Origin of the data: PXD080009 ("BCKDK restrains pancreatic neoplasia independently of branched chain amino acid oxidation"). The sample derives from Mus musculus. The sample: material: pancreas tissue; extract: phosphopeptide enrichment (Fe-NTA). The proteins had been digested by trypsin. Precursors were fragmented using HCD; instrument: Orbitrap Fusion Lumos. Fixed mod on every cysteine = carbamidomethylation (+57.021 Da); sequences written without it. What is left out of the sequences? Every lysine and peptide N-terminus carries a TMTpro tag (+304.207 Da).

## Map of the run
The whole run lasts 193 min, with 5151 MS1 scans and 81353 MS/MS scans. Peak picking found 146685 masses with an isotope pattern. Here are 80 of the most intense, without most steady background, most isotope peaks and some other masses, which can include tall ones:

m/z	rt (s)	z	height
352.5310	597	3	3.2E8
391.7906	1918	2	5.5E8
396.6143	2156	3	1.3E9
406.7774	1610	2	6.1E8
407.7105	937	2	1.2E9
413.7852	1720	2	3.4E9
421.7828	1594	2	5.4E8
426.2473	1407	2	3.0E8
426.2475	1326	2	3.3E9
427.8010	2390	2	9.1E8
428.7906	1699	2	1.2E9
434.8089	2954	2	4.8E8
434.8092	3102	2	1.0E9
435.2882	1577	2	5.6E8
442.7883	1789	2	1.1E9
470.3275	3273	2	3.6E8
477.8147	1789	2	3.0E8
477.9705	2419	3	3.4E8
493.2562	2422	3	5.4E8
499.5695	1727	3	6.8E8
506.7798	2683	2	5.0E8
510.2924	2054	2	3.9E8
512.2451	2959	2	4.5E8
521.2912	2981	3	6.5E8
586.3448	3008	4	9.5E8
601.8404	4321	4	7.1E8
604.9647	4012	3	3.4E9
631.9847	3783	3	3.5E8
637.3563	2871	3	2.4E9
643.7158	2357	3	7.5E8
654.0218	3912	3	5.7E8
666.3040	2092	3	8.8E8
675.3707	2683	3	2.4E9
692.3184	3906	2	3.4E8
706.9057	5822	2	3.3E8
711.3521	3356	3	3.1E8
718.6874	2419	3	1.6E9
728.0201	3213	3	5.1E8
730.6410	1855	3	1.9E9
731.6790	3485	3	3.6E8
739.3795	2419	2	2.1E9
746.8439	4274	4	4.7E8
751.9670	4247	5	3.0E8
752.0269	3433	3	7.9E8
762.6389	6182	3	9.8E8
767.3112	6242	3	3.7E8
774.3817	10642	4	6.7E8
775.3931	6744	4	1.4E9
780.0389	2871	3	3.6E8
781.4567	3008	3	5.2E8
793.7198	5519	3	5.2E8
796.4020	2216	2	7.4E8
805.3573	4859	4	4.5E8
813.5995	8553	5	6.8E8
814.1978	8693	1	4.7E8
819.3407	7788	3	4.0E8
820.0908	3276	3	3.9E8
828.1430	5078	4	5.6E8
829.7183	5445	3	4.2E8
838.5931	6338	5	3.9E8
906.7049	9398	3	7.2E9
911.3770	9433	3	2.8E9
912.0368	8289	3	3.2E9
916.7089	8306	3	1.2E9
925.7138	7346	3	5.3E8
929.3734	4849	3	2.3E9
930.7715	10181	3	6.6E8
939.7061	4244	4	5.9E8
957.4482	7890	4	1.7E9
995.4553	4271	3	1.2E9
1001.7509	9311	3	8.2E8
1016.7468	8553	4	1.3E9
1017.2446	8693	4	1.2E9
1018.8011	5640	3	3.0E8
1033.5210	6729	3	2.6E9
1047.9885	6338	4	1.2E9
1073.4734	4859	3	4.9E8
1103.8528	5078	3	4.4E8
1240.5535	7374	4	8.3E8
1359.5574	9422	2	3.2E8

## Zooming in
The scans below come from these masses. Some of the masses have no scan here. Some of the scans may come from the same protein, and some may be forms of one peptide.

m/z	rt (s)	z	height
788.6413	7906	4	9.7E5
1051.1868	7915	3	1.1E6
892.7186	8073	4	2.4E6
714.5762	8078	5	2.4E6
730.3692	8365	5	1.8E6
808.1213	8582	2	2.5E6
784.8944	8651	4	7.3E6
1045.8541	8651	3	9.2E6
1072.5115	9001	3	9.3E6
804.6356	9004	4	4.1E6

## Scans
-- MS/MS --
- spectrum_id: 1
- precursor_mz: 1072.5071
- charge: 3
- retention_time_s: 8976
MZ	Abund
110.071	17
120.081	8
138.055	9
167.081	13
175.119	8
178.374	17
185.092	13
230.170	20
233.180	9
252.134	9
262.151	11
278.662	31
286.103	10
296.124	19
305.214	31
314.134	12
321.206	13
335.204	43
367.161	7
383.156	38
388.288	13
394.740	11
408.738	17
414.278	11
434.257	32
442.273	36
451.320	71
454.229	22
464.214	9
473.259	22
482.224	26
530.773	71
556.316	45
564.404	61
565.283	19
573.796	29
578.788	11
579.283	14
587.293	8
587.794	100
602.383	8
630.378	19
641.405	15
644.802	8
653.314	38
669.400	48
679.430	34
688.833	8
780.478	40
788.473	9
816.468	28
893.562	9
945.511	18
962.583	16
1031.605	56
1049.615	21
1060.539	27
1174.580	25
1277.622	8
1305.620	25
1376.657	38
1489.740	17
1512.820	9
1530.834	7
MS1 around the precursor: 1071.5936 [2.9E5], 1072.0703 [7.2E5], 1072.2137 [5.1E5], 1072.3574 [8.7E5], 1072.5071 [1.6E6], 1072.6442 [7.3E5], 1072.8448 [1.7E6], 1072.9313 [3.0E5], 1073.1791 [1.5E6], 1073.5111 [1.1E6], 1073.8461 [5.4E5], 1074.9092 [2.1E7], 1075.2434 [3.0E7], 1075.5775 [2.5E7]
Top candidate: HNLFEDNMALPSES[Phospho]VSS[Phospho]LTDLK
Confidence in the match: 45%
Not ruled out: HNLFEDNMALPS[Phospho]ESVSS[Phospho]LTDLK (40%)
Positional isomers that this scan does not fully resolve.
Protein: Protein Niban 1 (Niban1, Q3UW53)
Peak assignments, assuming the first: y1 at 451.320, y2 at 564.404, y3 at 679.430, y4 at 780.478, y5 at 893.562, b1 at 442.273, b2 at 556.316, b2++ at 278.662, b3 at 669.400, b3++ at 335.204, b4 at 816.468, b4++ at 408.738, b5 at 945.511, b5++ at 473.259, b6 at 1060.539, b6++ at 530.773, b7 at 1174.580, b7++ at 587.794, b8 at 1305.620, b8++ at 653.314, b9 at 1376.657, b9++ at 688.833, b10 at 1489.740, y6-H3PO4 at 962.583, y7-H3PO4 at 1049.615, b7-H2O++ at 578.788, b7-NH3++ at 579.283, b8-NH3++ at 644.802, a1 at 414.278, a3 at 641.405, a4 at 788.473, a8 at 1277.622, int. PS-H2O at 167.081, int. PS at 185.092, int. PSE-H2O at 296.124, int. PSE at 314.134, immonium H at 110.071, immonium F at 120.081, whole tag at 305.214

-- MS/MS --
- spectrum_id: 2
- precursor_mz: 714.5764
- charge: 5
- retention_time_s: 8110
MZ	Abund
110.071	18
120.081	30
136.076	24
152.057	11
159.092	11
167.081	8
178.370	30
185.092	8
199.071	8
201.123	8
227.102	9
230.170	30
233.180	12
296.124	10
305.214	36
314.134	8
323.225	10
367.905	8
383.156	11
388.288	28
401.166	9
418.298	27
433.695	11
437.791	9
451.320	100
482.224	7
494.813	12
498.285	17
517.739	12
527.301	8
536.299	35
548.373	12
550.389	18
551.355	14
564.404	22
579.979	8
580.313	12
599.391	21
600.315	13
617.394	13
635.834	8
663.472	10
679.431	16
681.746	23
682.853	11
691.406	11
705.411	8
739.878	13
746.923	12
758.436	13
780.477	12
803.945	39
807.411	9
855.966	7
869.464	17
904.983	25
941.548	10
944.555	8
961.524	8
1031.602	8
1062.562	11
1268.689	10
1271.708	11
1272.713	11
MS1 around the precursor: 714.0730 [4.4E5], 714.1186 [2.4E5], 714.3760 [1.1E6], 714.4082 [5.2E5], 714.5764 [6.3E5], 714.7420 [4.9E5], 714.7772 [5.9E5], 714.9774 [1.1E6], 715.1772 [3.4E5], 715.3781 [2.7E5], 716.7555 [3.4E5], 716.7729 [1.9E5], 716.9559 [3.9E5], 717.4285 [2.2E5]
Top candidate: KHNLFEDNMALPSESVS[Phospho]SLTDLK selected as M+1
Confidence in the match: 30%
Not ruled out: KHNLFEDNMALPSESVSS[Phospho]LTDLK selected as M+1 (25%); KHNLFEDNMALPS[Phospho]ESVSSLTDLK selected as M+1 (20%); KHNLFEDNMALPSES[Phospho]VSSLTDLK selected as M+1 (20%)
Positional isomers that this scan does not fully resolve.
Protein: Protein Niban 1 (Niban1, Q3UW53)
Peak assignments, assuming the first: y1 at 451.320, y2 at 564.404, y3 at 679.431, y4 at 780.477, b2++ at 437.791, b3++ at 494.813, b4++ at 551.355, b4+++ at 367.905, b7++ at 746.923, b7+++ at 498.285, b8++ at 803.945, b8+++ at 536.299, b9++ at 869.464, b9+++ at 579.979, b10++ at 904.983, b11++ at 961.524, int. PSE-H2O at 296.124, int. PSE at 314.134, int. PSES at 401.166, immonium H at 110.071, immonium F at 120.081, whole tag at 305.214, b9+++ isotope at 580.313

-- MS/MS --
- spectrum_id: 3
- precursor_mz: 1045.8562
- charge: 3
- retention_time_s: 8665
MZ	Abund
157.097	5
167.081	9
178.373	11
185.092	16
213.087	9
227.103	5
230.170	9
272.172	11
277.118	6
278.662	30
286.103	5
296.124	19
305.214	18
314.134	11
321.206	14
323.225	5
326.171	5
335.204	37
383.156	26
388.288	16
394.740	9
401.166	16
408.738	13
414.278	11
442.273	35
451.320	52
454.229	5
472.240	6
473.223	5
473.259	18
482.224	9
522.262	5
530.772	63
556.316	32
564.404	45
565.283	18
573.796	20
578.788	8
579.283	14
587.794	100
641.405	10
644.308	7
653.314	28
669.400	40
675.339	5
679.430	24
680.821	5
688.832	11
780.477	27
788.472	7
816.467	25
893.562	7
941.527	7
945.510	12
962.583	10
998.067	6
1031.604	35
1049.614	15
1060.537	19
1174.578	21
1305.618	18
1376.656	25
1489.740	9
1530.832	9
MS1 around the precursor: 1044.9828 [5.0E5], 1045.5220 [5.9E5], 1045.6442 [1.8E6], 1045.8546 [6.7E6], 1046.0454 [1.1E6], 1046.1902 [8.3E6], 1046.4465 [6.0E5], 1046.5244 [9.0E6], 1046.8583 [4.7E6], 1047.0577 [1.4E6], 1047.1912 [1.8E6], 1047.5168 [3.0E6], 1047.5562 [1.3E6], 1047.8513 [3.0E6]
Top candidate: HNLFEDNMALPSESVSS[Phospho]LTDLK
Confidence in the match: 80%
Not ruled out: HNLFEDNMALPSESVS[Phospho]SLTDLK (15%)
Positional isomers that this scan does not fully resolve.
Protein: Protein Niban 1 (Niban1, Q3UW53)
Peak assignments, assuming the first: y1 at 451.320, y2 at 564.404, y3 at 679.430, y4 at 780.477, y5 at 893.562, b1 at 442.273, b2 at 556.316, b2++ at 278.662, b3 at 669.400, b3++ at 335.204, b4 at 816.467, b4++ at 408.738, b5 at 945.510, b5++ at 473.259, b6 at 1060.537, b6++ at 530.772, b7 at 1174.578, b7++ at 587.794, b8 at 1305.618, b8++ at 653.314, b9 at 1376.656, b9++ at 688.832, b10 at 1489.740, y6-H3PO4 at 962.583, y7-H3PO4 at 1049.614, b6-NH3++ at 522.262, b7-H2O++ at 578.788, b7-NH3++ at 579.283, b8-H2O++ at 644.308, a1 at 414.278, a3 at 641.405, a4 at 788.472, int. PS-CO at 157.097, int. PS-H2O at 167.081, int. PS at 185.092, int. FE at 277.118, int. PSE-H2O at 296.124, int. PSE at 314.134, int. PSES at 401.166, whole tag at 305.214

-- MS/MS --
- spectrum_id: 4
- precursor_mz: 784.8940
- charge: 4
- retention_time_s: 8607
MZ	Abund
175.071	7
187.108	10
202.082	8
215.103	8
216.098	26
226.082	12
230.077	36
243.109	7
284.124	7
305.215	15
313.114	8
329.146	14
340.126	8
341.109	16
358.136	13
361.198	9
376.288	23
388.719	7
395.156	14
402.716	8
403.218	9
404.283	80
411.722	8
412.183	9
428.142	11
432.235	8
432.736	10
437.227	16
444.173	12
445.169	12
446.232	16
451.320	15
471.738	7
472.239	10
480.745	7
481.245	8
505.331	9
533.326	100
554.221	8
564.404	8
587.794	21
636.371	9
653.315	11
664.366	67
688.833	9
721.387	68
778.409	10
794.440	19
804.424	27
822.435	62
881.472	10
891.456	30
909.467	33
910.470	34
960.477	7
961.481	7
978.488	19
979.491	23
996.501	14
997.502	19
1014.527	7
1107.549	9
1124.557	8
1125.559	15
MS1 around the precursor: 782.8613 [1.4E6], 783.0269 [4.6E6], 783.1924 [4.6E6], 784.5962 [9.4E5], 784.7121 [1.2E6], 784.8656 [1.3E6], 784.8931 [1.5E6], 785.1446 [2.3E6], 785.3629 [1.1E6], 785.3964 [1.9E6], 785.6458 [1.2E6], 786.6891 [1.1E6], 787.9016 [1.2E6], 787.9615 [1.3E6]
Top candidate: HNLFEDNMALPSESVS[Phospho]SLTDLK selected as M+1
Confidence in the match: 15%
Not ruled out: HNLFEDNMALPS[Phospho]ESVSSLTDLK selected as M+1 (10%); HNLFEDNMALPSES[Phospho]VSSLTDLK selected as M+1 (10%); HNLFEDNMALPSESVSS[Phospho]LTDLK selected as M+1 (10%); another sequence or form (55%)
Positional isomers that this scan does not fully resolve.
Protein: Protein Niban 1 (Niban1, Q3UW53), if the peptide is right
Peak assignments, assuming the first: y1 at 451.320, y2 at 564.404, b7++ at 587.794, b8++ at 653.315, b9++ at 688.833, whole tag at 305.215

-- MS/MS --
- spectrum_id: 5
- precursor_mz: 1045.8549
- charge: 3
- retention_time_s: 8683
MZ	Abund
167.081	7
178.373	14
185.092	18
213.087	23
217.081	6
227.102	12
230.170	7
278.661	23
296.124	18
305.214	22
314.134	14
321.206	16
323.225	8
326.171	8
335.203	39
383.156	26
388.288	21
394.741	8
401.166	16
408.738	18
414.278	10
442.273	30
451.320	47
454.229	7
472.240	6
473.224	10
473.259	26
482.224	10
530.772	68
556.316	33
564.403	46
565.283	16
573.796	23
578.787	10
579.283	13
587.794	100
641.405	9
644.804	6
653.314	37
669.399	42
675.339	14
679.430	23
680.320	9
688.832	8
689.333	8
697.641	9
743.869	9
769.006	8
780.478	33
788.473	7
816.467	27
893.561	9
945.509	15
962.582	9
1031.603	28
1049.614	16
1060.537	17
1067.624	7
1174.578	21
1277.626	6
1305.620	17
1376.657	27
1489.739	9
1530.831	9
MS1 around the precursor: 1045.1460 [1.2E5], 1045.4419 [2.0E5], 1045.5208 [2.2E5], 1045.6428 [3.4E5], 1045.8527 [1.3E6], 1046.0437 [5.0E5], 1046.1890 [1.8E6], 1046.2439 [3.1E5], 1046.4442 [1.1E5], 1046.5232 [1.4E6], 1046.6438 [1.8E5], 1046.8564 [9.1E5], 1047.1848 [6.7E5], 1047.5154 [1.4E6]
Top candidate: HNLFEDNMALPSESVSS[Phospho]LTDLK
Confidence in the match: 50%
Not ruled out: HNLFEDNMALPSES[Phospho]VSSLTDLK (20%); HNLFEDNMALPS[Phospho]ESVSSLTDLK (20%); HNLFEDNMALPSESVS[Phospho]SLTDLK (10%)
Positional isomers that this scan does not fully resolve.
Protein: Protein Niban 1 (Niban1, Q3UW53)
Peak assignments, assuming the first: y1 at 451.320, y2 at 564.403, y3 at 679.430, y4 at 780.478, y5 at 893.561, b1 at 442.273, b2 at 556.316, b2++ at 278.661, b3 at 669.399, b3++ at 335.203, b4 at 816.467, b4++ at 408.738, b5 at 945.509, b5++ at 473.259, b6 at 1060.537, b6++ at 530.772, b7 at 1174.578, b7++ at 587.794, b8 at 1305.620, b8++ at 653.314, b9 at 1376.657, b9++ at 688.832, b10 at 1489.739, y6-H3PO4 at 962.582, y7-H3PO4 at 1049.614, b7-H2O++ at 578.787, b7-NH3++ at 579.283, b8-NH3++ at 644.804, b9-NH3++ at 680.320, a1 at 414.278, a3 at 641.405, a4 at 788.473, a8 at 1277.626, int. PS-H2O at 167.081, int. PS at 185.092, int. SE at 217.081, int. PSE-H2O at 296.124, int. PSE at 314.134, int. PSES at 401.166, whole tag at 305.214, b9++ isotope at 689.333

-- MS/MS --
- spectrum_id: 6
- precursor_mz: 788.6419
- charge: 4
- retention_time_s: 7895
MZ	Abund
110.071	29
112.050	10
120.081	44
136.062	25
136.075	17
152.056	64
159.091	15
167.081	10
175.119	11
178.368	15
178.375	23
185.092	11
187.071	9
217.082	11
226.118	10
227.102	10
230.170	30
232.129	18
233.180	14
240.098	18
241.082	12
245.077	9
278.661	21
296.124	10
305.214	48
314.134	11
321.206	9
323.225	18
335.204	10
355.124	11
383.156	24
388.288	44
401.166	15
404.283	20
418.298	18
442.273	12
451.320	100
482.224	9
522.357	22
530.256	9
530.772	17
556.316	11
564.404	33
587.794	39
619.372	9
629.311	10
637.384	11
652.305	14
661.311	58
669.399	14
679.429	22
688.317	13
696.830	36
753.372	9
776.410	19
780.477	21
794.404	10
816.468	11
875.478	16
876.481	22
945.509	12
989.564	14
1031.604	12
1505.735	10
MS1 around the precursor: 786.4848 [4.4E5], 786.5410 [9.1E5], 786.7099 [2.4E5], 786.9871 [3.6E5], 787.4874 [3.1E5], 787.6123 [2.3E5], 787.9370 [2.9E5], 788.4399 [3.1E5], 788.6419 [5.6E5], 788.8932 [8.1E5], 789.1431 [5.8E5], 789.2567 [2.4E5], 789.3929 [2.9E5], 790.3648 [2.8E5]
Top candidate: HNLFEDNM[Oxidation]ALPSESVS[Phospho]SLTDLK
Confidence in the match: 30%
Not ruled out: HNLFEDNM[Oxidation]ALPSES[Phospho]VSSLTDLK (25%); HNLFEDNM[Oxidation]ALPS[Phospho]ESVSSLTDLK (20%); HNLFEDNM[Oxidation]ALPSESVSS[Phospho]LTDLK (20%)
Positional isomers that this scan does not fully resolve.
Protein: Protein Niban 1 (Niban1, Q3UW53)
Peak assignments, assuming the first: y1 at 451.320, y2 at 564.404, y3 at 679.429, y4 at 780.477, b1 at 442.273, b2 at 556.316, b2++ at 278.661, b3 at 669.399, b3++ at 335.204, b4 at 816.468, b5 at 945.509, b6++ at 530.772, b7++ at 587.794, b8++ at 661.311, b9++ at 696.830, b10 at 1505.735, b10++ at 753.372, b8-H2O++ at 652.305, b9-NH3++ at 688.317, int. PS-H2O at 167.081, int. PS at 185.092, int. SE at 217.082, int. ED at 245.077, int. PSE-H2O at 296.124, int. PSE at 314.134, int. PSES at 401.166, immonium H at 110.071, immonium F at 120.081, whole tag at 305.214

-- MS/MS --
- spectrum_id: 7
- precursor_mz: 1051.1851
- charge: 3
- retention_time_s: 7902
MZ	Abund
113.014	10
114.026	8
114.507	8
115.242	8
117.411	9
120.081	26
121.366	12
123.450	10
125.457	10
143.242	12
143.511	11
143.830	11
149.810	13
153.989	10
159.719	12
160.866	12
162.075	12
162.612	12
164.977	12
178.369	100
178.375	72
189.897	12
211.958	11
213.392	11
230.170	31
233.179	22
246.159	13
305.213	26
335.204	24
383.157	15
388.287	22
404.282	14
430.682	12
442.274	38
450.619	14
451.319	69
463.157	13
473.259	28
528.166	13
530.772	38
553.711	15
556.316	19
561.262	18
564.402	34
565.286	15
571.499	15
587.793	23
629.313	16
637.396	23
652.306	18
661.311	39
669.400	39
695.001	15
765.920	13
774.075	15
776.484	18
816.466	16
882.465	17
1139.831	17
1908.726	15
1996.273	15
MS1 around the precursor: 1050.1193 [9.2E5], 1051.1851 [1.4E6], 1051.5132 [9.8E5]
Top candidate: HNLFEDNM[Oxidation]ALPSESVS[Phospho]SLTDLK
Confidence in the match: 25%
Not ruled out: HNLFEDNM[Oxidation]ALPSESVSS[Phospho]LTDLK (20%); HNLFEDNM[Oxidation]ALPSES[Phospho]VSSLTDLK (15%); HNLFEDNM[Oxidation]ALPSESVSSLT[Phospho]DLK (15%); another sequence or form (25%)
Positional isomers that this scan does not fully resolve.
Protein: Protein Niban 1 (Niban1, Q3UW53), if the peptide is right
Peak assignments, assuming the first: y1 at 451.319, y2 at 564.402, b1 at 442.274, b2 at 556.316, b3 at 669.400, b3++ at 335.204, b4 at 816.466, b5++ at 473.259, b6++ at 530.772, b7++ at 587.793, b8++ at 661.311, b8-H2O++ at 652.306, immonium F at 120.081, whole tag at 305.213

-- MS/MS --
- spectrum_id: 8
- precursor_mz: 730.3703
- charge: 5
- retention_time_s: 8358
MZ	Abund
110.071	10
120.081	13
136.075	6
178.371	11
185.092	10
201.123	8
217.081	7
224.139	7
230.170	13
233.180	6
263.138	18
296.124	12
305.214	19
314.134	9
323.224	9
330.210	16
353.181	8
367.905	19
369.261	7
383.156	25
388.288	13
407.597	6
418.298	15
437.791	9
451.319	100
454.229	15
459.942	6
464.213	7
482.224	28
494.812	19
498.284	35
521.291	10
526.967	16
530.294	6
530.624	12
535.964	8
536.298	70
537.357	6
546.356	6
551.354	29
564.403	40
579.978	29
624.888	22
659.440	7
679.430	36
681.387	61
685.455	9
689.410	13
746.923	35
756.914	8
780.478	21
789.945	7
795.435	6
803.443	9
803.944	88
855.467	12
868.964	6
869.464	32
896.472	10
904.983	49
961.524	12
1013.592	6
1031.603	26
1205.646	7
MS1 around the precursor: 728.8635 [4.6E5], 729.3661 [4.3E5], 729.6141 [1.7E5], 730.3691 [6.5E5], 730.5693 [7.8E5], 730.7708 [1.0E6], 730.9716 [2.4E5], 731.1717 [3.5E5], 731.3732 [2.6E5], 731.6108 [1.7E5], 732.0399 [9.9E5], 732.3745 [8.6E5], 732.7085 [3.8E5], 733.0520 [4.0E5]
Top candidate: KHNLFEDNMALPSESVS[Phospho]S[Phospho]LTDLK
Confidence in the match: 25%
Not ruled out: KHNLFEDNMALPSES[Phospho]VS[Phospho]SLTDLK (15%); KHNLFEDNMALPSES[Phospho]VSS[Phospho]LTDLK (15%); KHNLFEDNMALPS[Phospho]ESVS[Phospho]SLTDLK (15%); another sequence or form (30%)
Positional isomers that this scan does not fully resolve.
Protein: Protein Niban 1 (Niban1, Q3UW53), if the peptide is right
Peak assignments, assuming the first: y1 at 451.319, y2 at 564.403, y3 at 679.430, y4 at 780.478, b1++ at 369.261, b2++ at 437.791, b3++ at 494.812, b3+++ at 330.210, b4++ at 551.354, b4+++ at 367.905, b5++ at 624.888, b6++ at 689.410, b6+++ at 459.942, b7++ at 746.923, b7+++ at 498.284, b8++ at 803.944, b8+++ at 536.298, b9++ at 869.464, b9+++ at 579.978, b10++ at 904.983, b11++ at 961.524, b8-NH3++ at 795.435, b10-NH3++ at 896.472, int. PS at 185.092, int. SE at 217.081, int. PSE-H2O at 296.124, int. PSE at 314.134, immonium H at 110.071, immonium F at 120.081, whole tag at 305.214

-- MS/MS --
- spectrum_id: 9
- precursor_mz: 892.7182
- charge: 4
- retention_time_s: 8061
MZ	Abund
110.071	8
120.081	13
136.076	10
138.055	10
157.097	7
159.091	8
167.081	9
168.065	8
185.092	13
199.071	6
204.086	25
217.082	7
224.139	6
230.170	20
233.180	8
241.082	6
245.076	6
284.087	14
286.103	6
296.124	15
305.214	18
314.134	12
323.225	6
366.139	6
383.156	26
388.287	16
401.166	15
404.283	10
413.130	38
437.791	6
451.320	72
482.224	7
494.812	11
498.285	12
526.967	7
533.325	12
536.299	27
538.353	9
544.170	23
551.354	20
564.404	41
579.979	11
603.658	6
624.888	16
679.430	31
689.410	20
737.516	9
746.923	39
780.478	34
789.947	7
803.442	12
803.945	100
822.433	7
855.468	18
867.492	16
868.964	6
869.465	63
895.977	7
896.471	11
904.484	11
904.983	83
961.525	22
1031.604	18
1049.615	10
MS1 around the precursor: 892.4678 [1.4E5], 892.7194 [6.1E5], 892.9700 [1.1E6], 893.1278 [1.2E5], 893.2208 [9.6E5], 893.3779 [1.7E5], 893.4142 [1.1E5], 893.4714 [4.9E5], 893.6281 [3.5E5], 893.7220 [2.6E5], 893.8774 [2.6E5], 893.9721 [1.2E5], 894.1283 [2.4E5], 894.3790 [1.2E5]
Top candidate: KHNLFEDNMALPSESVS[Phospho]SLTDLK
Confidence in the match: 40%
Not ruled out: KHNLFEDNMALPSESVSS[Phospho]LTDLK (35%); KHNLFEDNMALPSES[Phospho]VSSLTDLK (10%); KHNLFEDNMALPS[Phospho]ESVSSLTDLK (10%)
Positional isomers that this scan does not fully resolve.
Protein: Protein Niban 1 (Niban1, Q3UW53)
Peak assignments, assuming the first: y1 at 451.320, y2 at 564.404, y3 at 679.430, y4 at 780.478, b1 at 737.516, b2++ at 437.791, b3++ at 494.812, b4++ at 551.354, b5++ at 624.888, b6++ at 689.410, b7++ at 746.923, b7+++ at 498.285, b8++ at 803.945, b8+++ at 536.299, b9++ at 869.465, b9+++ at 579.979, b10++ at 904.983, b10+++ at 603.658, b11++ at 961.525, y7-H3PO4 at 1049.615, b10-H2O++ at 895.977, b10-NH3++ at 896.471, int. PS-CO at 157.097, int. PS-H2O at 167.081, int. PS at 185.092, int. SE-H2O at 199.071, int. SE at 217.082, int. ED at 245.076, int. PSE-H2O at 296.124, int. PSE at 314.134, int. PSES at 401.166, immonium H at 110.071, immonium F at 120.081, whole tag at 305.214

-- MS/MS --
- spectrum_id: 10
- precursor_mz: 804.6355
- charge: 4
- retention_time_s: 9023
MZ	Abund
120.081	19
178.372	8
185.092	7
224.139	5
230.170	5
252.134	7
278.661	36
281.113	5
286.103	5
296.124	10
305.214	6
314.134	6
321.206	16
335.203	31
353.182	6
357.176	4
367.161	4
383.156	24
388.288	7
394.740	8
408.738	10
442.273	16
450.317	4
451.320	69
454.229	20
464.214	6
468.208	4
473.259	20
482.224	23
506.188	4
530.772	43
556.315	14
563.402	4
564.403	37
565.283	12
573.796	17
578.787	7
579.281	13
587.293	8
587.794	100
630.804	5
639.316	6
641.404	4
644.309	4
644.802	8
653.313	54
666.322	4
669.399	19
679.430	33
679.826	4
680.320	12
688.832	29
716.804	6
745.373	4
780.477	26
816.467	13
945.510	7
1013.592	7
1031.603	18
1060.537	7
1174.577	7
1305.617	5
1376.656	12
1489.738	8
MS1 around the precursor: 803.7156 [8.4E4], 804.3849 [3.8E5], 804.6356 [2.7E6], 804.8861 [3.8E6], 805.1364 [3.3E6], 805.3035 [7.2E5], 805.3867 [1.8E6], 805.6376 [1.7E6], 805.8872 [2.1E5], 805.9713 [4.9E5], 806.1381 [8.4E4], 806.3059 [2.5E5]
Top candidate: HNLFEDNMALPSESVS[Phospho]S[Phospho]LTDLK
Confidence in the match: 30%
Not ruled out: HNLFEDNMALPSES[Phospho]VS[Phospho]SLTDLK (20%); HNLFEDNMALPS[Phospho]ESVS[Phospho]SLTDLK (15%); HNLFEDNMALPSES[Phospho]VSS[Phospho]LTDLK (10%); another sequence or form (25%)
Positional isomers that this scan does not fully resolve.
Protein: Protein Niban 1 (Niban1, Q3UW53), if the peptide is right
Peak assignments, assuming the first: y1 at 451.320, y2 at 564.403, y3 at 679.430, y4 at 780.477, b1 at 442.273, b2 at 556.315, b2++ at 278.661, b3 at 669.399, b3++ at 335.203, b4 at 816.467, b4++ at 408.738, b5 at 945.510, b5++ at 473.259, b6 at 1060.537, b6++ at 530.772, b7 at 1174.577, b7++ at 587.794, b8 at 1305.617, b8++ at 653.313, b9 at 1376.656, b9++ at 688.832, b10 at 1489.738, b10++ at 745.373, b7-H2O++ at 578.787, b7-NH3++ at 579.281, b8-H2O++ at 644.309, b8-NH3++ at 644.802, b9-H2O++ at 679.826, b9-NH3++ at 680.320, a3 at 641.404, int. PS at 185.092, int. PSE-H2O at 296.124, int. PSE at 314.134, int. FEDN at 506.188, immonium F at 120.081, whole tag at 305.214

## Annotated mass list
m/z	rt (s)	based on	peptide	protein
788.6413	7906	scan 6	HNLFEDNM[Oxidation]ALPSESVS[Phospho]SLTDLK (site uncertain)	Niban1
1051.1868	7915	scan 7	HNLFEDNM[Oxidation]ALPSESVS[Phospho]SLTDLK (only a guess)	Niban1, if the peptide is right
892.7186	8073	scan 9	KHNLFEDNMALPSESVS[Phospho]SLTDLK (site uncertain)	Niban1
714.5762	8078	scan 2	KHNLFEDNMALPSESVS[Phospho]SLTDLK selected as M+1 (site uncertain)	Niban1
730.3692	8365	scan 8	KHNLFEDNMALPSESVS[Phospho]S[Phospho]LTDLK (only a guess)	Niban1, if the peptide is right
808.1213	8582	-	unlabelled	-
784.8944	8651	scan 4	HNLFEDNMALPSESVS[Phospho]SLTDLK selected as M+1 (only a guess)	Niban1, if the peptide is right
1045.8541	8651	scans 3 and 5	HNLFEDNMALPSESVSS[Phospho]LTDLK (site uncertain)	Niban1
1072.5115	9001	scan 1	HNLFEDNMALPSES[Phospho]VSS[Phospho]LTDLK (site uncertain)	Niban1
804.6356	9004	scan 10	HNLFEDNMALPSESVS[Phospho]S[Phospho]LTDLK (only a guess)	Niban1, if the peptide is right

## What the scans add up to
- Scans 1, 2, 3, 5, 6 and 9: 2 peptides of Protein Niban 1 (Niban1, Q3UW53). These scans cover residues 564-586 of its 926 residues. Scans 4, 7, 8 and 10 may belong here too.